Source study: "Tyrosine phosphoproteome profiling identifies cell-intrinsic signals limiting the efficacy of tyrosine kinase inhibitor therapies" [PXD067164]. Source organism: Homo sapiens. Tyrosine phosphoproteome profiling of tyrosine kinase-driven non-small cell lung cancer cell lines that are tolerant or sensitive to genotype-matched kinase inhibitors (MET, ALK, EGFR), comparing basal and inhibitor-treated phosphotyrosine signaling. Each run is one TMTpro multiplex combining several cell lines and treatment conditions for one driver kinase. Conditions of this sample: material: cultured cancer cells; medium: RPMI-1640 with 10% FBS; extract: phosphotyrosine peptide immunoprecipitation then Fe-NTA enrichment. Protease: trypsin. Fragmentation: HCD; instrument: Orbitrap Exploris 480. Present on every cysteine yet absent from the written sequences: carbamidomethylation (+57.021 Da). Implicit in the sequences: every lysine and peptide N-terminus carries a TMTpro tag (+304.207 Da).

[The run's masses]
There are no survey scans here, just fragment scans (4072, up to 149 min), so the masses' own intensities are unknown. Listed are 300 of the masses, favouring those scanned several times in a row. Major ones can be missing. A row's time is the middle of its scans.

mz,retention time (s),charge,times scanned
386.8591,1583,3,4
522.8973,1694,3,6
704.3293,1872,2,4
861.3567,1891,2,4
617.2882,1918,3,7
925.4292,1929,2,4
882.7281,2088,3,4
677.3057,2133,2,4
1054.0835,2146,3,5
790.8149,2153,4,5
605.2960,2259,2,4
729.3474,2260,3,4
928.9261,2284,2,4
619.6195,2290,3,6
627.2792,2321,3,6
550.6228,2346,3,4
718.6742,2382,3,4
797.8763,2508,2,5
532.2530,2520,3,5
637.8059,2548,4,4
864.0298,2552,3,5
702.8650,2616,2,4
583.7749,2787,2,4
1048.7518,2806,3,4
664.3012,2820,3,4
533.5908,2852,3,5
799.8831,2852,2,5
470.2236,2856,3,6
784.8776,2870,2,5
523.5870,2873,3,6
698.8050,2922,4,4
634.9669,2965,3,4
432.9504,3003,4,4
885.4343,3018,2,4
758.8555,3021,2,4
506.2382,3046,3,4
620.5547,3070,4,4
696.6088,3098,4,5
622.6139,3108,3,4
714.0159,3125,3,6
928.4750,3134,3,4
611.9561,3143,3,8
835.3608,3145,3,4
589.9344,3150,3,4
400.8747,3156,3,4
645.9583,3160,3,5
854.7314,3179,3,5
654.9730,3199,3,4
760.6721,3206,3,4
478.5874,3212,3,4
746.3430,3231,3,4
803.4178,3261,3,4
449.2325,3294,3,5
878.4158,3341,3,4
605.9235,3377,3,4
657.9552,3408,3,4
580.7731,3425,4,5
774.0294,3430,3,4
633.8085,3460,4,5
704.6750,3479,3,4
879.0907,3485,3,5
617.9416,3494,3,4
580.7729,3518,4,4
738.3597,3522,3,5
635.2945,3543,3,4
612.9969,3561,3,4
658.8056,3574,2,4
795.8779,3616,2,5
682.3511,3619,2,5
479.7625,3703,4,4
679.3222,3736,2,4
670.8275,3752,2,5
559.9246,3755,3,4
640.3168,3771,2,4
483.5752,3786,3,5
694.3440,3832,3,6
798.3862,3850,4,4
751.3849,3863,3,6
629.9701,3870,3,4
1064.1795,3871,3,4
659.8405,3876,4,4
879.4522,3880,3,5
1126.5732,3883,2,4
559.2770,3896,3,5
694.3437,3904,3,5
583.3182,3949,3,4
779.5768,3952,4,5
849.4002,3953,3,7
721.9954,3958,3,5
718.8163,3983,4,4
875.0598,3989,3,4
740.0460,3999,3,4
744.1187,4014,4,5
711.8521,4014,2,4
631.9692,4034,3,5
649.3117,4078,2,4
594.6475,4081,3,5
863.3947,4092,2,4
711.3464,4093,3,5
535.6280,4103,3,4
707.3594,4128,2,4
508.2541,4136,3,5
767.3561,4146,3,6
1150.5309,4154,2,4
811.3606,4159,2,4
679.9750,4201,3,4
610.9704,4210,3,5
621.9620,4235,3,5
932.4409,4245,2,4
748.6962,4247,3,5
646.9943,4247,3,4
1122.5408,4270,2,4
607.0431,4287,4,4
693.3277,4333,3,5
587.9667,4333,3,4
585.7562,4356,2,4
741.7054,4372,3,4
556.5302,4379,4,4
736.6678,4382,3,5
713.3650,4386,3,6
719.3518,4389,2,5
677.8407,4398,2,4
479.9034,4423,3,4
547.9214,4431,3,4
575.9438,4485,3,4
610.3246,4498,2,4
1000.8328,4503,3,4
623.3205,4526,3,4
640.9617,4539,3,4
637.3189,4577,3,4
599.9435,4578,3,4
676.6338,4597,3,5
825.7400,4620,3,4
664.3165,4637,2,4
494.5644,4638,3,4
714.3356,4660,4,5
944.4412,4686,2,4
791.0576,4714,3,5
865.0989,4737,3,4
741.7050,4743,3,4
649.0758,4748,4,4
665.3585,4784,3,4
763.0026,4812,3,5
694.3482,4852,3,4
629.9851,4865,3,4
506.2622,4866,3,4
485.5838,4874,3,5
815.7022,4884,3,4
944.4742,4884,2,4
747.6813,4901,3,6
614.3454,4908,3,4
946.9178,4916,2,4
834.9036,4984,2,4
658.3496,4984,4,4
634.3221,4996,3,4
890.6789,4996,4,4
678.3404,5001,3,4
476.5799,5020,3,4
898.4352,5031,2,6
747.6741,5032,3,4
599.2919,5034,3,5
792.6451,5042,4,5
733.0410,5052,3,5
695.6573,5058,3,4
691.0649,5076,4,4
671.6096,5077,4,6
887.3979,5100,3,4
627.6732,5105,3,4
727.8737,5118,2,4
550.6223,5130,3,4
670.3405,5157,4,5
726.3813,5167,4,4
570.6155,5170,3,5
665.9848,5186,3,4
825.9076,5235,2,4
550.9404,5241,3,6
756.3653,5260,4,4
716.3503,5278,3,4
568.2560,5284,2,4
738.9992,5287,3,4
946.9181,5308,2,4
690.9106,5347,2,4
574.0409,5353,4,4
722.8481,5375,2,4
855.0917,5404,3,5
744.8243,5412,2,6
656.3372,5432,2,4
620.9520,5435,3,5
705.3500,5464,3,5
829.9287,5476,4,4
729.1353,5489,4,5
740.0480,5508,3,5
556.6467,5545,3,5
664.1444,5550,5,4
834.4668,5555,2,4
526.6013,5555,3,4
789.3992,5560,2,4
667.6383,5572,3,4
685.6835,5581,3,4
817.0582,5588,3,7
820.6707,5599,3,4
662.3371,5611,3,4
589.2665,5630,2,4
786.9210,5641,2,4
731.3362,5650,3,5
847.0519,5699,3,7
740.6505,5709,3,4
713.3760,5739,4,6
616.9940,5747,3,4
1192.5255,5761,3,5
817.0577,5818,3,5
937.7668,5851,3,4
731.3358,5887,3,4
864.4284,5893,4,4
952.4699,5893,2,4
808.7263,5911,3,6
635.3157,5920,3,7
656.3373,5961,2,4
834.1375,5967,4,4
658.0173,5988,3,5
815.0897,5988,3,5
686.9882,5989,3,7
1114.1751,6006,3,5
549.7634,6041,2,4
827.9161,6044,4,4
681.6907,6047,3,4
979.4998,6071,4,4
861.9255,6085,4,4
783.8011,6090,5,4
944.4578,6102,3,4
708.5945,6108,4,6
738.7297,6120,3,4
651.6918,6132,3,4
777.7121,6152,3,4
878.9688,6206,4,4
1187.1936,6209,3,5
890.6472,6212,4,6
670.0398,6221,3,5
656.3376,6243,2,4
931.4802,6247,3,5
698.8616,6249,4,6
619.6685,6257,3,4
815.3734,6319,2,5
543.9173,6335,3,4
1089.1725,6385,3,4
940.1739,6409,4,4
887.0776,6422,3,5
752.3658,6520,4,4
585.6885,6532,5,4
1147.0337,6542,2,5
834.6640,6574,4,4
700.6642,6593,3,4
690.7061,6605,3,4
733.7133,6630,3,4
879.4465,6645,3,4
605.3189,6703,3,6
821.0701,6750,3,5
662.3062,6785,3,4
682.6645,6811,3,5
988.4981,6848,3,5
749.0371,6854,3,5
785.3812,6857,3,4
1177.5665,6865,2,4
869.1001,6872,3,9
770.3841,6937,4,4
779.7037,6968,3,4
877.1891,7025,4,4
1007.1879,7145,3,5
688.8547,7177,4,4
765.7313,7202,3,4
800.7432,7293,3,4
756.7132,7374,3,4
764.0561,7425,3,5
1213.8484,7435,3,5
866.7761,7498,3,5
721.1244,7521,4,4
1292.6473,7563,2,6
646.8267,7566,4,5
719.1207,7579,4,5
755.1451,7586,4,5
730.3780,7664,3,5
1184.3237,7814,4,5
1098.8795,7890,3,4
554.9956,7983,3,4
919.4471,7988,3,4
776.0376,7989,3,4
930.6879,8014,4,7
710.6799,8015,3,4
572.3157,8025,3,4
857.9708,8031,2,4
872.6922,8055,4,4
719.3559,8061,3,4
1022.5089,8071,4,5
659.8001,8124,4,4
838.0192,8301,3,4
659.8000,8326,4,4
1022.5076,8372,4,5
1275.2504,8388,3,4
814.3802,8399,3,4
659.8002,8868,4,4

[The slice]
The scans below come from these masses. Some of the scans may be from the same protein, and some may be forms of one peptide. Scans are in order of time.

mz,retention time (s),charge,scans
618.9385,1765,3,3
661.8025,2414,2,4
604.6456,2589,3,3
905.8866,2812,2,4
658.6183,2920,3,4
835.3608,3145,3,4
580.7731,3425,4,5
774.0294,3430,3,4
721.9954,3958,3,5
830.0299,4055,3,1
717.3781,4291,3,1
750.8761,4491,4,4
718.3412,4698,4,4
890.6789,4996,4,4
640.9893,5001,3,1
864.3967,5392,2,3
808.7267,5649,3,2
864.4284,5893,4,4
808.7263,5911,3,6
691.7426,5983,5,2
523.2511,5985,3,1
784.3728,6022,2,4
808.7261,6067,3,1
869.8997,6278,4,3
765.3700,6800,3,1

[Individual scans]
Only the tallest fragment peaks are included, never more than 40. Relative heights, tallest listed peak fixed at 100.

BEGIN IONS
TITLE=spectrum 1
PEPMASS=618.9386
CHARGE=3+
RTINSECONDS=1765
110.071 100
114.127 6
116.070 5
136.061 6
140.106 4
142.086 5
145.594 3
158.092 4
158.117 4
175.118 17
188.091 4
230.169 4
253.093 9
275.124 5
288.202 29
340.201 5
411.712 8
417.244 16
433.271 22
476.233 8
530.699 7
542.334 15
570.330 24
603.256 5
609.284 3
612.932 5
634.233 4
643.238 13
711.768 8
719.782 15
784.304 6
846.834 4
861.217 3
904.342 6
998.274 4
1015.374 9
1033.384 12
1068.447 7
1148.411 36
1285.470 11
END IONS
Peak annotations: immonium H (110.071), y1-NH3 (158.092), y1 (175.118), internal HD (253.093), internal HH (275.124), y2 (288.202), b4++ (411.712), y3 (417.244), b1 (433.271), b5++ (476.233), a2 (542.334), b2 (570.330), precursor-H2O+++ (612.932), y9-H2O++ (634.233), y9++ (643.238), y10++ (711.768), b8++ (719.782), b9++ (784.304), y6 (904.342), y7-H2O (1015.374), y7 (1033.384), y8 (1148.411), y9 (1285.470)
Best candidate: QHHDEY(ph)EDEIR, 99%
From: Carboxypeptidase D (CPD, O75976)

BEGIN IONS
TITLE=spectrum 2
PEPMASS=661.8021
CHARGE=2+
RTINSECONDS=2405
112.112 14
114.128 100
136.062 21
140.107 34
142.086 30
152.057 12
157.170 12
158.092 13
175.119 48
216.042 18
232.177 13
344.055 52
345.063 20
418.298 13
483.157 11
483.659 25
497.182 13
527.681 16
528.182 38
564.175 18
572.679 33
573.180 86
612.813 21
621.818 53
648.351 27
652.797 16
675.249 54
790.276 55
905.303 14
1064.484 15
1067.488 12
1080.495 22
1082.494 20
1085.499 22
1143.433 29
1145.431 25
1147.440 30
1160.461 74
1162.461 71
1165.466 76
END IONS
Peak annotations: y1-NH3 (158.092), y1 (175.119), immonium Y(ph) (216.042), b1 (418.298), precursor-H3PO4++ (612.813), b3 (648.351), precursor-H2O++ (652.797), y4 (675.249), y5 (790.276), y6 (905.303)
Best candidate: LDDY(ph)QER, 99%
From: Caprin-1 (CAPRIN1, Q14444)

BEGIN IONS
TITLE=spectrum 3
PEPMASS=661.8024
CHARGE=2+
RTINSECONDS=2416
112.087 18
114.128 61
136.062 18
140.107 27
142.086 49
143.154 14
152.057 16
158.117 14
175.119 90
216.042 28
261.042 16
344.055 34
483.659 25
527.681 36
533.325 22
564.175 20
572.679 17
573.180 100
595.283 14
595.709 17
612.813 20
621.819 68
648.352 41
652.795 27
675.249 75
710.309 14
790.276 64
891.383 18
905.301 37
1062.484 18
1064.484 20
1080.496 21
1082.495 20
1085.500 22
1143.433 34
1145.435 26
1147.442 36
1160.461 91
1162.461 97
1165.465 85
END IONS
The same precursor as scan 2 and at about the same time. The peaks in common include that scan's b3, y1, y4, y5 and y6.
Peak annotations: immonium R-NH3 (112.087), y1 (175.119), immonium Y(ph) (216.042), b2 (533.325), precursor-H3PO4++ (612.813), b3 (648.352), precursor-H2O++ (652.795), y4 (675.249), y5 (790.276), b4 (891.383), y6 (905.301)
Best candidate: LDDY(ph)QER, 99%
From: Caprin-1 (CAPRIN1, Q14444)

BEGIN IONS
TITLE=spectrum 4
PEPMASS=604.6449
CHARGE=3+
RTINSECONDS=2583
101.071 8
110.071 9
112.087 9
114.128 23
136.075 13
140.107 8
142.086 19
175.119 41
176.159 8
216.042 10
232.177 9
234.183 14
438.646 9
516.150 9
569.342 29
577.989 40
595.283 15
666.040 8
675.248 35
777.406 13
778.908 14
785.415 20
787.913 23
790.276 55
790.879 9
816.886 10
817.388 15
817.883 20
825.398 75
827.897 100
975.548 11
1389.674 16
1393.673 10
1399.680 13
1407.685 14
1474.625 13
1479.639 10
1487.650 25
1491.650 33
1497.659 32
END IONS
Compared with scan 3, this peptide measures about 489.32 Da heavier. Shared peaks include scan 3's y1, y4 and y5.
Peak annotations: immonium Q (101.071), immonium R-NH3 (112.087), immonium Y (136.075), y1 (175.119), immonium Y(ph) (216.042), b5++ (569.342), y4 (675.248), y5 (790.276)
Best candidate: GKLDDY(ph)QER, 90%
From: Caprin-1 (CAPRIN1, Q14444)

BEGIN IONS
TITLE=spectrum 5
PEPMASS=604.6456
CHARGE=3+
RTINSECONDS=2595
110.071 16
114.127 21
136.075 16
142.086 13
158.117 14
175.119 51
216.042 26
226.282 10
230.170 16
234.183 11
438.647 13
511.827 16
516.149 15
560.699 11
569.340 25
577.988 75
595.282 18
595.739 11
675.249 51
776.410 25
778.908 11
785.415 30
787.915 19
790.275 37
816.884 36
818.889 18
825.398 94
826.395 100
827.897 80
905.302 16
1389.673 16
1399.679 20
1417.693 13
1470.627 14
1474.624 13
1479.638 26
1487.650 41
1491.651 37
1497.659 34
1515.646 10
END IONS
The same precursor as scan 4 and at about the same time. The peaks in common include scan 4's b5++, y1, y4 and y5.
Peak annotations: immonium Y (136.075), y1 (175.119), immonium Y(ph) (216.042), b4++ (511.827), b5++ (569.340), y4 (675.249), y5 (790.275), y6 (905.302)
Best candidate: GKLDDY(ph)QER, 99%
From: Caprin-1 (CAPRIN1, Q14444)

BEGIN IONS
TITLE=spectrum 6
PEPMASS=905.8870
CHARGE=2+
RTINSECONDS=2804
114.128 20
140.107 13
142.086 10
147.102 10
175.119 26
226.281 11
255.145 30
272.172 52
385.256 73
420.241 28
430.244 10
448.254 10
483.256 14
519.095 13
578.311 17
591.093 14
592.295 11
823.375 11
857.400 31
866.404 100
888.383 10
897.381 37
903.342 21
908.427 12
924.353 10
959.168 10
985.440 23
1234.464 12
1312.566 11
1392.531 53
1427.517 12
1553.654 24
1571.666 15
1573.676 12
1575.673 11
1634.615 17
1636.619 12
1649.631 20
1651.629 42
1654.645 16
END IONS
Peak annotations: y1 (175.119), y2-NH3 (255.145), y2 (272.172), y3 (385.256), b1 (420.241), y4-NH3 (483.256), internal DCY(ph) (519.095), b3 (578.311), y6 (903.342), b6 (908.427)
Best candidate: DASSQDCY(ph)DIPR, 95%
From: GRB2-associated-binding protein 1 (GAB1, Q13480)

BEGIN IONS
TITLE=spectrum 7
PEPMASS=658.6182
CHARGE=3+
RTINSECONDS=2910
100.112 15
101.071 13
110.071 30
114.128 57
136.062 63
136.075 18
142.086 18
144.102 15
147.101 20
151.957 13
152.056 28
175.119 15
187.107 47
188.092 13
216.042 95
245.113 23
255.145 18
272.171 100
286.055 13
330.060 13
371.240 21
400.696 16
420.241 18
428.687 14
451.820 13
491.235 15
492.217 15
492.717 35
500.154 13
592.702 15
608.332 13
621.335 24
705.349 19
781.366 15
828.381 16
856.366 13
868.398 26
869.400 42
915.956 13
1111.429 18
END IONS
Peak annotations: immonium Y (136.075), y1 (175.119), immonium Y(ph) (216.042), y2-NH3 (255.145), y2 (272.171), y3 (371.240), b1 (420.241), y5 (621.335), b4 (705.349), y6 (781.366), y7 (868.398), y8 (1111.429)
Best candidate: DNGNGTY(ph)SCSYVPR, 95%
From: Filamin-A (FLNA, P21333)

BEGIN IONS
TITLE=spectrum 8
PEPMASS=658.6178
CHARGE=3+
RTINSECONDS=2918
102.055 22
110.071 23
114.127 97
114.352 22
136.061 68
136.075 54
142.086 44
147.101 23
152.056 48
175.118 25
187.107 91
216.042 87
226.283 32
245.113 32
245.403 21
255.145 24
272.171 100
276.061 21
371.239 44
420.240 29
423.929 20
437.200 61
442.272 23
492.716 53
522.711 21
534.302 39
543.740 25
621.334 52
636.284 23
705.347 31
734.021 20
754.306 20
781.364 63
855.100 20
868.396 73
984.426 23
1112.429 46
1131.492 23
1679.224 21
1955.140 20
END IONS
Same precursor as scan 7 and at about the same time. Recurring here: that scan's b1, b4, y1, y2, y3, y5, y6 and y7.
Peak annotations: immonium Y (136.075), y1 (175.118), immonium Y(ph) (216.042), y2-NH3 (255.145), y2 (272.171), y3 (371.239), b1 (420.240), y4 (534.302), y5 (621.334), b4 (705.347), y6 (781.364), y7 (868.396)
Best candidate: DNGNGTY(ph)SCSYVPR, 70%; DNGNGT(ph)YSCSYVPR, 30%
These differ only in where the modification sits.
From: Filamin-A (FLNA, P21333)

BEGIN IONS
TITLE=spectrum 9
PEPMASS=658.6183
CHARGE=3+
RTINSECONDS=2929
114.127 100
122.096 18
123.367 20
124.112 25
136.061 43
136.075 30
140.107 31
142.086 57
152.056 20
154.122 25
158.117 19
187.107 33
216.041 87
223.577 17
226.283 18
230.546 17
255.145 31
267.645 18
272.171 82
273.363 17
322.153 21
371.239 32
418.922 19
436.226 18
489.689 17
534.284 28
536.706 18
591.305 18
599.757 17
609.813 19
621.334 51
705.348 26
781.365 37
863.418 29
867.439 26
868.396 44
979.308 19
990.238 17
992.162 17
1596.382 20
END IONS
The same precursor as scan 7 and at about the same time. The peaks in common include scan 7's b4, y2, y3, y5, y6 and y7.
Peak annotations: immonium Y (136.075), immonium Y(ph) (216.041), y2-NH3 (255.145), y2 (272.171), y3 (371.239), b2 (534.284), b3 (591.305), y5 (621.334), b4 (705.348), y6 (781.365), b6 (863.418), y7 (868.396)
Best candidate: DNGNGTY(ph)SCSYVPR, 98%
From: Filamin-A (FLNA, P21333)

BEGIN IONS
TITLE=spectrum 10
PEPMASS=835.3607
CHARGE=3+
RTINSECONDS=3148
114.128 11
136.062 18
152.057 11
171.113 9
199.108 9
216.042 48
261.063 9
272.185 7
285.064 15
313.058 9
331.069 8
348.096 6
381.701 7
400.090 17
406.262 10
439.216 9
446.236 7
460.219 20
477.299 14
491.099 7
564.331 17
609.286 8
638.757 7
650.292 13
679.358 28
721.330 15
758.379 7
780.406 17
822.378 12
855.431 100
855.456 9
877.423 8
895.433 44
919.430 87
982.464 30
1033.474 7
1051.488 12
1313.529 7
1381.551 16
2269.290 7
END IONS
Peak annotations: internal PT-CO (171.113), internal PT (199.108), immonium Y(ph) (216.042), internal SY(ph)-H2O (313.058), internal SY(ph) (331.069), b1 (406.262), y4 (446.236), y9++ (460.219), b2 (477.299), internal SY(ph)C (491.099), b3 (564.331), y6 (650.292), b4 (679.358), y7 (721.330), y8-CH4SO (758.379), b5 (780.406), y8 (822.378), y9-CH4SO (855.431), b6-H2O (877.423), b6 (895.433), y9 (919.430), b7 (982.464), b8-H2O (1051.488)
Best candidate: TASDTDSSY(ph)CIPTAGM(ox)SPSR, 85%; TASDTDSS(ph)YCIPTAGM(ox)SPSR, 10%
These differ only in where the modification sits.
From: GRB2-associated-binding protein 1 (GAB1, Q13480)

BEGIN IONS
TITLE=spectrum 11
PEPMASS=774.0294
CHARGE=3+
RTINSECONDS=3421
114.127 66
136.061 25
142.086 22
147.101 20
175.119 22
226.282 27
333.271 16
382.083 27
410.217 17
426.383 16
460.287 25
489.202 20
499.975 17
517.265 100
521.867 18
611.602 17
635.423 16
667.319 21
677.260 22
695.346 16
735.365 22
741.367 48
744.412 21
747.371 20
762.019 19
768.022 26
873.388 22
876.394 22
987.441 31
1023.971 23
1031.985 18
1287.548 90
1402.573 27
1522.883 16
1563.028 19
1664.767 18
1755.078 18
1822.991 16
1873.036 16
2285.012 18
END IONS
Peak annotations: y1 (175.119), b4++ (410.217), y4 (460.287), b6++ (517.265), b9++ (667.319), precursor-H3PO4+++ (741.367), y6 (744.412), precursor-H2O+++ (768.022), y7 (987.441), y10 (1287.548), y11 (1402.573)
Best candidate: RDNEVDGQDY(ph)HFVVSR, 90%
From: Disks large homolog 3 (DLG3, Q92796)

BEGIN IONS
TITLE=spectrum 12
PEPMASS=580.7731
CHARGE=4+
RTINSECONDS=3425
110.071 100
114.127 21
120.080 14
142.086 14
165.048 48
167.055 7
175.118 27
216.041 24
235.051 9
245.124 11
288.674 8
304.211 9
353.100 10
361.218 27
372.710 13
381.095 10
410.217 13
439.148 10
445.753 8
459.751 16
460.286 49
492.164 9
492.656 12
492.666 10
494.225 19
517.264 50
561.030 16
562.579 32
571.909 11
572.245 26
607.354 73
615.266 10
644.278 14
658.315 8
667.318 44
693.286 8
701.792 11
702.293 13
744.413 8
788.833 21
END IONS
The same neutral mass as scan 11, in a different charge state and at about the same time. Shared peaks include scan 11's b4++, b6++, b9++, y1, y4 and y6.
Peak annotations: immonium H (110.071), immonium F (120.080), y1 (175.118), immonium Y(ph) (216.041), y2-NH3 (245.124), b2++ (288.674), internal Y(ph)H-CO (353.100), y3 (361.218), y6++ (372.710), internal Y(ph)H (381.095), b4++ (410.217), b5++ (459.751), y4 (460.286), y7++ (494.225), b6++ (517.264), b11+++ (571.909), y5 (607.354), y10++ (644.278), b9-H2O++ (658.315), b9++ (667.318), y11++ (701.792), y11++ isotope (702.293), y6 (744.413), b10++ (788.833)
Best candidate: RDNEVDGQDY(ph)HFVVSR, 99%
From: Disks large homolog 3 (DLG3, Q92796)

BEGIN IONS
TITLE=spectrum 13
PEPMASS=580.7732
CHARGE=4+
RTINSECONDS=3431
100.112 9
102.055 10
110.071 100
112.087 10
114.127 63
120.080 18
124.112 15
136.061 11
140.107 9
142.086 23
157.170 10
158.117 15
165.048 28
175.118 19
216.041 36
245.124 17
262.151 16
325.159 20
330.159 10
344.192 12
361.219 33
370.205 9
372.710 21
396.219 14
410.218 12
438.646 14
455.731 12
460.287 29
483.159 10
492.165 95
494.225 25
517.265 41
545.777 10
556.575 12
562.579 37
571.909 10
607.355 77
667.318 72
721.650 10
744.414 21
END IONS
The same precursor as scan 12 and at about the same time. Recurring here: scan 12's b11+++, y1, y3, y4, y5, y6, y6++ and y7++.
Peak annotations: immonium E (102.055), immonium H (110.071), immonium R-NH3 (112.087), immonium F (120.080), y1 (175.118), immonium Y(ph) (216.041), y2-NH3 (245.124), y2 (262.151), y3-NH3 (344.192), y3 (361.219), y6++ (372.710), b4++ (410.218), y4 (460.287), y7++ (494.225), b6++ (517.265), b7++ (545.777), b11+++ (571.909), y5 (607.355), b9++ (667.318), y6 (744.414)
Best candidate: RDNEVDGQDY(ph)HFVVSR, 99%
From: Disks large homolog 3 (DLG3, Q92796)

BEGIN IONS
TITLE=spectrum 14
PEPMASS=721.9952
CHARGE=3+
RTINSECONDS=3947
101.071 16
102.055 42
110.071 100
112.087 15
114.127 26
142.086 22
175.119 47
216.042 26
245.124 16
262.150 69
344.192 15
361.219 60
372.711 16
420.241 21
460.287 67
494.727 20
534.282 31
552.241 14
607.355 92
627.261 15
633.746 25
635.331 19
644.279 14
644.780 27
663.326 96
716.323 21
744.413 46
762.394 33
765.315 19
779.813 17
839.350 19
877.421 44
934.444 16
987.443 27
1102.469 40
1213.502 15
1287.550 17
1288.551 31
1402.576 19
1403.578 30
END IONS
Relative to scan 12, this peptide measures about 156.10 Da lighter. Shared peaks include that scan's y1, y3, y4, y5, y6, y6++ and y10++.
Peak annotations: immonium Q (101.071), immonium E (102.055), immonium H (110.071), immonium R-NH3 (112.087), y1 (175.119), immonium Y(ph) (216.042), y2-NH3 (245.124), y2 (262.150), y3-NH3 (344.192), y3 (361.219), y6++ (372.711), b1 (420.241), y4 (460.287), b2 (534.282), y5 (607.355), a3 (635.331), y10++ (644.279), b3 (663.326), precursor-NH3+++ (716.323), y6 (744.413), b4 (762.394), b5 (877.421), b6 (934.444), y7 (987.443), y8 (1102.469), y9-NH3 (1213.502), y10 (1287.550), y11 (1402.576), y11 isotope (1403.578)
Best candidate: DNEVDGQDY(ph)HFVVSR, 99%
From: Disks large homolog 3 (DLG3, Q92796)

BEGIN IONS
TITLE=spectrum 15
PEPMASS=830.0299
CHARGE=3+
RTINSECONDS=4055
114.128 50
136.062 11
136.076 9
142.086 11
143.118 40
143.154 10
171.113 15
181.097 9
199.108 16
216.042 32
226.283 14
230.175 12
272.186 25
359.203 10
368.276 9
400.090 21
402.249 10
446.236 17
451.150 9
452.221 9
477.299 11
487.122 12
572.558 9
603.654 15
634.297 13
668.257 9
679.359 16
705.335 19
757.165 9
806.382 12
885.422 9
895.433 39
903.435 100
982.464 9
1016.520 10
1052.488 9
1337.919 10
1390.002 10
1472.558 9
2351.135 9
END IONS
Compared with scan 10, the neutral mass is about 15.99 Da lighter. Recurring here: scan 10's b2, b4, b6, b7 and y4. Moved by the same mass, divided by the ion's charge: that scan's y6 to 634.297, y7 to 705.335, y8 to 806.382, y9 to 903.435, y9++ to 452.221.
Peak annotations: immonium Y (136.076), internal PT-CO (171.113), internal PT-H2O (181.097), internal PT (199.108), immonium Y(ph) (216.042), y3 (359.203), y4 (446.236), y9++ (452.221), b2 (477.299), y6 (634.297), b4 (679.359), y7 (705.335), y8 (806.382), y9-H2O (885.422), b6 (895.433), y9 (903.435), b7 (982.464), y10 (1016.520), b10 (1472.558)
Best candidate: TASDTDSSY(ph)CIPTAGMSPSR, 95%
From: GRB2-associated-binding protein 1 (GAB1, Q13480)

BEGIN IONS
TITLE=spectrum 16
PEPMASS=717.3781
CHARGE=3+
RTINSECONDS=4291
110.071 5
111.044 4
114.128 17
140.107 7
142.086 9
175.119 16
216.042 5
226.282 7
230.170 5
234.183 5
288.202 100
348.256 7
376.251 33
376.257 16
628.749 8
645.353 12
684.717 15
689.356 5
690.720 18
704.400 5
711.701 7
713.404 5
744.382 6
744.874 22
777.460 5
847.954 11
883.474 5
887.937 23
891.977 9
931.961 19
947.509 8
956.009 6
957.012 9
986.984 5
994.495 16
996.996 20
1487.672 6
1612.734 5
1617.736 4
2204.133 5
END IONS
Peak annotations: y1 (175.119), immonium Y(ph) (216.042), y2 (288.202), a1 (348.256), b1 (376.251), b4 (645.353), precursor-H3PO4+++ (684.717), y8++ (689.356), precursor-NH3+++ (711.701), y9-H2O++ (744.382), y9-NH3++ (744.874), y12++ (887.937), b11++ (931.961)
Best candidate: APGDQGEKY(ph)IDLR, 90%
From: Cell surface glycoprotein MUC18 (MCAM, P43121)

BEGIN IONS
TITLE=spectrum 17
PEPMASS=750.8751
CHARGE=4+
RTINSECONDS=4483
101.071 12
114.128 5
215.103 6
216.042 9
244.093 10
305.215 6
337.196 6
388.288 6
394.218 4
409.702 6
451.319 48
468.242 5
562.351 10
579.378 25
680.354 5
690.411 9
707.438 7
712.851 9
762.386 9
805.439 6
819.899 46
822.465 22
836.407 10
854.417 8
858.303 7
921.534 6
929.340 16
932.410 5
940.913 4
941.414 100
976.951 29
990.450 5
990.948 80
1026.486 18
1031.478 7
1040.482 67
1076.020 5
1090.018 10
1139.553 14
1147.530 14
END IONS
Peak annotations: immonium Q (101.071), internal VD (215.103), immonium Y(ph) (216.042), internal DQ (244.093), tag ion (305.215), y1 (451.319), y2-NH3 (562.351), y2 (579.378), b5 (680.354), y3-NH3 (690.411), y3 (707.438), b12++ (712.851), b13++ (762.386), y4-NH3 (805.439), b14++ (819.899), y4 (822.465), b7-H2O (836.407), b7 (854.417), y5 (921.534), b15-H2O++ (932.410), b15++ (941.414), b16++ (990.948), b17-H2O++ (1031.478), b17++ (1040.482), b18++ (1090.018), b10 (1139.553), b19++ (1147.530)
Best candidate: SSGSGSSVADERVDY(ph)VVVDQQK, 99%
From: GRB2-associated-binding protein 1 (GAB1, Q13480)

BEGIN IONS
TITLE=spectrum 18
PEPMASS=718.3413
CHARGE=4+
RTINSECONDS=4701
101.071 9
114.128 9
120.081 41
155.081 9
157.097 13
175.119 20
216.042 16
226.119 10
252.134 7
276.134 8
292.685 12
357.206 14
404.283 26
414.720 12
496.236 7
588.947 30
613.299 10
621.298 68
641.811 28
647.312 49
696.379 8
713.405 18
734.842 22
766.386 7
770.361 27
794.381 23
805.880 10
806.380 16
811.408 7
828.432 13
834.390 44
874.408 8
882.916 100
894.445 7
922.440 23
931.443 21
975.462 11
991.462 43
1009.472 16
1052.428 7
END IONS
Peak annotations: immonium Q (101.071), immonium F (120.081), internal PG (155.081), y1 (175.119), immonium Y(ph) (216.042), internal PGA (226.119), internal PPG (252.134), internal FQ (276.134), y5++ (292.685), y6++ (357.206), b1 (404.283), y7++ (414.720), y19+++ (588.947), y12++ (613.299), y20+++ (621.298), y13++ (641.811), b2 (647.312), y6-NH3 (696.379), y6 (713.405), y15++ (734.842), a3 (766.386), y16++ (770.361), b3 (794.381), y17++ (805.880), y17++ isotope (806.380), y7-NH3 (811.408), y7 (828.432), y18++ (834.390), y19-NH3++ (874.408), y19++ (882.916), a4 (894.445), b4 (922.440), y20++ (931.443), b5-H2O (991.462), b5 (1009.472)
Best candidate: VY(ph)FQSPPGAAGEGPGGADDEGPVRR, 99%
From: Protein phosphatase 1 regulatory subunit 14B (PPP1R14B, Q96C90)

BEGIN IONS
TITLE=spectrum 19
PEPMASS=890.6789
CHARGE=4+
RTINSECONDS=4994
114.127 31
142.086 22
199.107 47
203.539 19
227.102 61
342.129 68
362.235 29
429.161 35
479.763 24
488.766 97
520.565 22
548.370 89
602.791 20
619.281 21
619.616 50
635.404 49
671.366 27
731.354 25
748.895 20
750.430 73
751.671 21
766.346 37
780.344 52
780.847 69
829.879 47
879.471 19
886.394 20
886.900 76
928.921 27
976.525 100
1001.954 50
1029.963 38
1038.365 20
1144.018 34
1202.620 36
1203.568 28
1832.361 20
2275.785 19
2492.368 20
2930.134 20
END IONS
Peak annotations: internal PE-CO (199.107), internal PE (227.102), internal PED (342.129), b1 (362.235), internal PEDS (429.161), y6-H2O++ (479.763), y6++ (488.766), b10+++ (520.565), y2 (548.370), y3 (635.404), b4 (671.366), y4 (750.430), b10++ (780.344), b10++ isotope (780.847), b11++ (829.879), y5 (879.471), b12++ (886.900), y6 (976.525), b15++ (1029.963), b17++ (1144.018), y8 (1202.620), b8 (1203.568)
Best candidate: GPPDHEEHLY(ph)VNTQGLDAPEPEDSPK, 99%
From: SHC-transforming protein 2 (SHC2, P98077)

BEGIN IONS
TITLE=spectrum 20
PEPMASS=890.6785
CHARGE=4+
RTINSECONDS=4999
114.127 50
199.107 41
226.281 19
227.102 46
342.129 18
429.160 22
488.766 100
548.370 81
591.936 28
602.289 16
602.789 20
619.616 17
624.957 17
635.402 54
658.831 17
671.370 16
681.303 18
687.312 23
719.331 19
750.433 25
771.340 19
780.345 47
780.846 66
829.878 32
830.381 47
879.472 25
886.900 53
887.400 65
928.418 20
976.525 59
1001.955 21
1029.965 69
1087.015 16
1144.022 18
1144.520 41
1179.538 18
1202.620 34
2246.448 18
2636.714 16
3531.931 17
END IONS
Same precursor as scan 19 and at about the same time. Recurring here: that scan's b17++, y2, y3, y4, y5, y6, y6++ and y8.
Peak annotations: internal PE-CO (199.107), internal PE (227.102), internal PED (342.129), internal PEDS (429.160), y6++ (488.766), y2 (548.370), b8++ (602.289), b8++ isotope (602.789), y3 (635.402), b9++ (658.831), b4 (671.370), y4 (750.433), b10-H2O++ (771.340), b10++ (780.345), b10++ isotope (780.846), b11++ (829.878), b11++ isotope (830.381), y5 (879.472), b12++ (886.900), b12++ isotope (887.400), b13-H2O++ (928.418), y6 (976.525), b15++ (1029.965), b17++ (1144.022), b17++ isotope (1144.520), b18++ (1179.538), y8 (1202.620)
Best candidate: GPPDHEEHLY(ph)VNTQGLDAPEPEDSPK, 99%
From: SHC-transforming protein 2 (SHC2, P98077)

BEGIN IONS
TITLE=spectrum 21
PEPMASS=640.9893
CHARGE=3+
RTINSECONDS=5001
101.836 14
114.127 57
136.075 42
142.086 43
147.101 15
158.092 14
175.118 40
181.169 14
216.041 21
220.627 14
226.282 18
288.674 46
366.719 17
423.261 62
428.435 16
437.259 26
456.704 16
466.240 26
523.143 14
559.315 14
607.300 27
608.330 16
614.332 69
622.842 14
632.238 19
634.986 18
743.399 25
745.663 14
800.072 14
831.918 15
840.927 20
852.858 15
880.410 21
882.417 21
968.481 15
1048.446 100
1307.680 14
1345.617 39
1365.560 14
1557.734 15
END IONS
Peak annotations: immonium Y (136.075), y1-NH3 (158.092), y1 (175.118), immonium Y(ph) (216.041), b2++ (288.674), b5++ (437.259), y3 (466.240), b2-NH3 (559.315), b7++ (607.300), precursor-H3PO4+++ (608.330), precursor-H2O+++ (634.986), b4-NH3 (743.399), y7 (1048.446), y10 (1345.617)
Best candidate: RDPSLPY(ph)LEQYR, 90%
From: TBC1 domain family member 9B (TBC1D9B, Q66K14)

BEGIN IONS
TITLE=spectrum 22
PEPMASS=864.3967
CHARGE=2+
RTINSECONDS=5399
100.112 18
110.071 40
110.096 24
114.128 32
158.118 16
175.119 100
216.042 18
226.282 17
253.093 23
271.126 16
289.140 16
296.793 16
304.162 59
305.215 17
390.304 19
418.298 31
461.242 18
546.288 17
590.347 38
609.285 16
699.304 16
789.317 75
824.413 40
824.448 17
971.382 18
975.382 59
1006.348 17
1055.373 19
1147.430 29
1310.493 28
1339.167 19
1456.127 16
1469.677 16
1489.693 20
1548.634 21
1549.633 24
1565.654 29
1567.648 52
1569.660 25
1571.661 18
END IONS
Peak annotations: y1 (175.119), immonium Y(ph) (216.042), y2 (304.162), tag ion (305.215), a1 (390.304), b1 (418.298), y4 (546.288), y5 (789.317), b5 (824.448), y7 (975.382), y9 (1147.430), y10 (1310.493)
Best candidate: LYGDADY(ph)LEER, 99%
From: CTP synthase 1 (CTPS1, P17812)

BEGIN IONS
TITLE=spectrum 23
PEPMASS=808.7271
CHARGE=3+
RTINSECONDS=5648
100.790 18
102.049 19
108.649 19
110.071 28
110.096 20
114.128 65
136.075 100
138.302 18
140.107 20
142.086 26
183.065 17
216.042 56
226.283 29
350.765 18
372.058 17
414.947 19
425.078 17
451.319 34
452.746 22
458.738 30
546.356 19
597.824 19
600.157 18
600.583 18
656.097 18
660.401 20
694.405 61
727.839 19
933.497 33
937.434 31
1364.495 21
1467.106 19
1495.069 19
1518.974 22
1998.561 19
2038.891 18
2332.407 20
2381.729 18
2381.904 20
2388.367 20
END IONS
Peak annotations: immonium Y (136.075), immonium Y(ph) (216.042), y1 (451.319), b2 (546.356), b3 (660.401), y4 (694.405), b6 (933.497), y5 (937.434)
Best candidate: IQNTGDYYDLY(ph)GGEK, 85%
From: Tyrosine-protein phosphatase non-receptor type 11 (PTPN11, Q06124)

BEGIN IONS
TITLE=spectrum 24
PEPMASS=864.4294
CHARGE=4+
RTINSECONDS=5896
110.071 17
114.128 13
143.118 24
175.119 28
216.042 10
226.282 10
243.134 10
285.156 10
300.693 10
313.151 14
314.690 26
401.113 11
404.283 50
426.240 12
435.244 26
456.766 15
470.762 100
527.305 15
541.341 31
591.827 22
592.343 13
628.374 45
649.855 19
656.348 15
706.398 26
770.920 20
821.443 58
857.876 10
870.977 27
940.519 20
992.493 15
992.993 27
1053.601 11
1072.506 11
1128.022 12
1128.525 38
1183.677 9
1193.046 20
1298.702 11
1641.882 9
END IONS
Peak annotations: immonium H (110.071), y1 (175.119), immonium Y(ph) (216.042), internal LE (243.134), internal PSGA (313.151), b3++ (314.690), b1 (404.283), b6-H2O++ (426.240), b6++ (435.244), b7++ (470.762), b8++ (527.305), b2 (541.341), b9++ (591.827), y7++ (592.343), b3 (628.374), y8++ (649.855), b10++ (656.348), y9++ (706.398), y10++ (770.920), y11++ (821.443), b12++ (857.876), y12++ (870.977), b7 (940.519), y13++ (992.493), y13++ isotope (992.993), b8 (1053.601), y14++ (1072.506), y15-H2O++ (1128.022), y15-NH3++ (1128.525), y7 (1183.677), y16-NH3++ (1193.046), y8 (1298.702), y11 (1641.882)
Best candidate: VHSPSGALEECY(ph)VTEIDQDKYAVR, 99%
From: Filamin-A (FLNA, P21333)

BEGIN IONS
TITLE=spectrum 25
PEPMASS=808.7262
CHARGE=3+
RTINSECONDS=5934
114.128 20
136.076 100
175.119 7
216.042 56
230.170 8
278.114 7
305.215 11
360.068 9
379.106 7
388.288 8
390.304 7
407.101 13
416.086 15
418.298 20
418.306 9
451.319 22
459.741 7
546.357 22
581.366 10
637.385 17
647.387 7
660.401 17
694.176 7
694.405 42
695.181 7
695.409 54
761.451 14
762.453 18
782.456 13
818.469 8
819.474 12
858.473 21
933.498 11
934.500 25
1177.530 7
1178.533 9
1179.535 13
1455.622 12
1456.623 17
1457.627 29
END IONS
Peak annotations: immonium Y (136.076), immonium Y(ph) (216.042), internal YGG (278.114), tag ion (305.215), a1 (390.304), internal GDY(ph) (416.086), b1 (418.298), y1 (451.319), b2 (546.357), y3 (637.385), b3 (660.401), y4 (694.405), b4 (761.451), b5 (818.469), b6 (933.498)
Best candidate: IQNTGDY(ph)YDLYGGEK, 40%; IQNTGDYYDLY(ph)GGEK, 30%; IQNTGDYY(ph)DLYGGEK, 25%
These differ only in where the modification sits.
From: Tyrosine-protein phosphatase non-receptor type 11 (PTPN11, Q06124)

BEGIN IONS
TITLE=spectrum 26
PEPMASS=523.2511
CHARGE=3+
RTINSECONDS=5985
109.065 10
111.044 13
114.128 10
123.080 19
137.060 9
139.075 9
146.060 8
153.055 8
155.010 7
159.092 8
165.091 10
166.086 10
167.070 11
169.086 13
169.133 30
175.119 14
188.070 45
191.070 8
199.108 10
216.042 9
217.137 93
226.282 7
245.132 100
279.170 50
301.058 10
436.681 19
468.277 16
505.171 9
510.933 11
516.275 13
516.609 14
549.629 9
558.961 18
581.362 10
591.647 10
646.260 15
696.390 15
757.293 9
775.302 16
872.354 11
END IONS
Peak annotations: y1 (175.119), immonium Y(ph) (216.042), y6++ (436.681), b1 (468.277), b2 (581.362), y4 (646.260), b3 (696.390), y5-H2O (757.293), y5 (775.302), y6 (872.354)
Best candidate: YLDPEY(ph)IDR, 99%
From: Dynactin subunit 3 (DCTN3, O75935)

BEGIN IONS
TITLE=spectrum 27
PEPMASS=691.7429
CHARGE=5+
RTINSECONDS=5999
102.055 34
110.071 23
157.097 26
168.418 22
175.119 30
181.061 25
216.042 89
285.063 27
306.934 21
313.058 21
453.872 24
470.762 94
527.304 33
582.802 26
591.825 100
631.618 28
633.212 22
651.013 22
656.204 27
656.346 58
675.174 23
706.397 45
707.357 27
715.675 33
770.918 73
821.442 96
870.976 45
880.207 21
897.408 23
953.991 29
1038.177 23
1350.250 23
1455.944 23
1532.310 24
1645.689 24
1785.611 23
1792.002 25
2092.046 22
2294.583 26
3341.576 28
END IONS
The same neutral mass as scan 24, at another charge, but 2 min later. Shared peaks include that scan's b8++, b9++, b10++, y1, y9++, y10++, y11++ and y12++.
Peak annotations: immonium E (102.055), immonium H (110.071), y1 (175.119), immonium Y(ph) (216.042), b7++ (470.762), b8++ (527.304), b9++ (591.825), b10++ (656.346), y9++ (706.397), y10++ (770.918), y11++ (821.442), y12++ (870.976)
Best candidate: VHSPSGALEECY(ph)VTEIDQDKYAVR, 90%
From: Filamin-A (FLNA, P21333)

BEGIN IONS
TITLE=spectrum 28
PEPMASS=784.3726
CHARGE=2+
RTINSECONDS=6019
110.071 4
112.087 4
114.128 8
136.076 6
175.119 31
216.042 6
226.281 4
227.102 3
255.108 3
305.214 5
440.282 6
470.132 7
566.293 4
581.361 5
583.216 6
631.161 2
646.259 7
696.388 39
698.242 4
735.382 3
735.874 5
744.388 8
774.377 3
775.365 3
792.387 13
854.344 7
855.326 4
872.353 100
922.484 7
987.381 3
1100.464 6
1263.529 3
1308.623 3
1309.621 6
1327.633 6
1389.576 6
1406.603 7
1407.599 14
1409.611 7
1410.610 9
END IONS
Same neutral mass as scan 26, in a different charge state. Shared peaks include that scan's b2, b3, y1, y4 and y6.
Peak annotations: immonium R-NH3 (112.087), immonium Y (136.076), y1 (175.119), immonium Y(ph) (216.042), internal PE (227.102), tag ion (305.214), a1 (440.282), internal PEY(ph) (470.132), b2 (581.361), internal PEY(ph)I (583.216), y4 (646.259), b3 (696.388), internal PEY(ph)ID (698.242), precursor-H3PO4++ (735.382), precursor-H2O++ (775.365), y6-H2O (854.344), y6-NH3 (855.326), y6 (872.353), b5 (922.484), y7 (987.381), y8 (1100.464)
Best candidate: YLDPEY(ph)IDR, 99%
From: Dynactin subunit 3 (DCTN3, O75935)

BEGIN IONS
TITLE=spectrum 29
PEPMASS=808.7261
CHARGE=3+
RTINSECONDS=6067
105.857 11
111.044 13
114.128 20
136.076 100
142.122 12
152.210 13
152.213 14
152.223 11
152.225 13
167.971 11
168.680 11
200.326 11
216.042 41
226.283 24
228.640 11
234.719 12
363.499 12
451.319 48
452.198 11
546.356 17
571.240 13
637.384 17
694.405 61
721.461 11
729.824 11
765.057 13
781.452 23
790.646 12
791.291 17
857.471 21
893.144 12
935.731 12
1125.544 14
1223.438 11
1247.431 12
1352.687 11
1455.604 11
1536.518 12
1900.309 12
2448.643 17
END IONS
The same precursor as scan 23, but 7 min later. A modification may sit on another residue here, which would move the fragments between the two sites. Shared peaks include scan 23's b2, y1 and y4.
Peak annotations: immonium Y (136.076), immonium Y(ph) (216.042), y1 (451.319), b2 (546.356), y3 (637.384), y4 (694.405), y5 (857.471)
Best candidate: IQNTGDY(ph)YDLYGGEK, 55%; IQNTGDYY(ph)DLYGGEK, 30%
These differ only in where the modification sits.
From: Tyrosine-protein phosphatase non-receptor type 11 (PTPN11, Q06124)

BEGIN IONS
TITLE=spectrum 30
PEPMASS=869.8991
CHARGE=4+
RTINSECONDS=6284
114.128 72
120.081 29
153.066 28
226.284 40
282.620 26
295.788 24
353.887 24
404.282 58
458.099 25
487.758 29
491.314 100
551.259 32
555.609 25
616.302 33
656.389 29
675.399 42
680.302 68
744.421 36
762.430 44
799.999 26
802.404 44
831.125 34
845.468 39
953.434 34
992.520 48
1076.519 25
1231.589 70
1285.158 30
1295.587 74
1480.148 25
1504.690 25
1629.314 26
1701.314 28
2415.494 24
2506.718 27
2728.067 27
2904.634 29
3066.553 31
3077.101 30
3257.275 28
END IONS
Peak annotations: immonium F (120.081), y2-NH3++ (153.066), b1 (404.282), b2 (491.314), y4 (551.259), y5-CH4SO (616.302), b4 (675.399), y5 (680.302), b5-H2O (744.421), b5 (762.430), y7-CH4SO (802.404), b6-H2O (845.468), y8 (953.434), b7 (992.520), y12-CH4SO (1231.589), y12 (1295.587)
Best candidate: VSPSSTEADGELY(ph)VFNTPSGTSSVETQM(ox)R, 60%; VSPSSTEADGELYVFNT(ph)PSGTSSVETQM(ox)R, 30%
These differ only in where the modification sits.
From: GRB2-associated-binding protein 1 (GAB1, Q13480)

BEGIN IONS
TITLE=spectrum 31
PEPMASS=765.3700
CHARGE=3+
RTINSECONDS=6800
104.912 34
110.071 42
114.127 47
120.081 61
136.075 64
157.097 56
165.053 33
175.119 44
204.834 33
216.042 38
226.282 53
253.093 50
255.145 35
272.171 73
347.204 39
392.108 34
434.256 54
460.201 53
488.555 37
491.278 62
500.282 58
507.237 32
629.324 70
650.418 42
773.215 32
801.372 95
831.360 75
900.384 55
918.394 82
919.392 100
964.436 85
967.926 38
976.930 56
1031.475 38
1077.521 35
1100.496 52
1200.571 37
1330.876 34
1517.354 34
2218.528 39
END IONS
Peak annotations: immonium Y (136.075), y1 (175.119), immonium Y(ph) (216.042), y2-NH3 (255.145), y2 (272.171), b1 (434.256), b2 (491.278), y4 (500.282), y5 (629.324), y7 (801.372), b4 (831.360), b5-H2O (900.384), b5 (918.394), y8 (964.436), b6 (1031.475), y9 (1077.521), b7-H2O (1100.496)
Best candidate: EGPY(ph)SISVLYGDEEVPR, 99%
From: Filamin-A (FLNA, P21333)

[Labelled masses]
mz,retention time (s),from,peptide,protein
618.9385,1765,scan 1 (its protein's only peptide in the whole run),QHHDEY(ph)EDEIR,CPD (rests on one peptide)
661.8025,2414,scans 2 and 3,LDDY(ph)QER,CAPRIN1
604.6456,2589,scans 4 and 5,GKLDDY(ph)QER,CAPRIN1
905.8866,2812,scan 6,DASSQDCY(ph)DIPR,GAB1
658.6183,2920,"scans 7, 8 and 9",DNGNGTY(ph)SCSYVPR,FLNA
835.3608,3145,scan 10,TASDTDSSY(ph)CIPTAGM(ox)SPSR (site uncertain),GAB1
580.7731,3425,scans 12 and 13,RDNEVDGQDY(ph)HFVVSR,DLG3
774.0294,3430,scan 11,RDNEVDGQDY(ph)HFVVSR,DLG3
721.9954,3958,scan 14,DNEVDGQDY(ph)HFVVSR,DLG3
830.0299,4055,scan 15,TASDTDSSY(ph)CIPTAGMSPSR,GAB1
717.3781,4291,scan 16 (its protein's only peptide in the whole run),APGDQGEKY(ph)IDLR,MCAM (rests on one peptide)
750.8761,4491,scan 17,SSGSGSSVADERVDY(ph)VVVDQQK,GAB1
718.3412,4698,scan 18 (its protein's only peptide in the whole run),VY(ph)FQSPPGAAGEGPGGADDEGPVRR,PPP1R14B (rests on one peptide)
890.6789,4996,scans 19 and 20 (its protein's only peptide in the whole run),GPPDHEEHLY(ph)VNTQGLDAPEPEDSPK,SHC2 (rests on one peptide)
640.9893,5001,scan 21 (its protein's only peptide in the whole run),RDPSLPY(ph)LEQYR,TBC1D9B (rests on one peptide)
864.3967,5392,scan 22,LYGDADY(ph)LEER,CTPS1
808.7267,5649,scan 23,IQNTGDYYDLY(ph)GGEK,PTPN11
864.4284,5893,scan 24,VHSPSGALEECY(ph)VTEIDQDKYAVR,FLNA
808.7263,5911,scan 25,IQNTGDY(ph)YDLYGGEK (site uncertain),PTPN11
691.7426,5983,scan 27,VHSPSGALEECY(ph)VTEIDQDKYAVR,FLNA
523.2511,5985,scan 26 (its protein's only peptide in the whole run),YLDPEY(ph)IDR,DCTN3 (rests on one peptide)
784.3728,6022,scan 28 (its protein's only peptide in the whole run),YLDPEY(ph)IDR,DCTN3 (rests on one peptide)
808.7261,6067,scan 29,IQNTGDY(ph)YDLYGGEK (site uncertain),PTPN11
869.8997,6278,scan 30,VSPSSTEADGELY(ph)VFNTPSGTSSVETQM(ox)R (site uncertain),GAB1
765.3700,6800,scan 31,EGPY(ph)SISVLYGDEEVPR,FLNA

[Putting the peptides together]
- Scans 2, 3, 4 and 5: 2 peptides of Caprin-1 (CAPRIN1, Q14444). These scans cover residues 73-81 of its 709 residues.
- Scans 6, 10, 15, 17 and 30: 4 peptides of GRB2-associated-binding protein 1 (GAB1, Q13480). These scans cover residues 273-301, 365-384, 399-410 and 645-666 of its 694 residues.
- Scans 7, 8, 9, 24, 27 and 31: 3 peptides of Filamin-A (FLNA, P21333). These scans cover residues 725-738, 1516-1532 and 2368-2391 of its 2647 residues.
- Scans 11, 12, 13 and 14: 2 peptides of Disks large homolog 3 (DLG3, Q92796). These scans cover residues 664-679 of its 817 residues.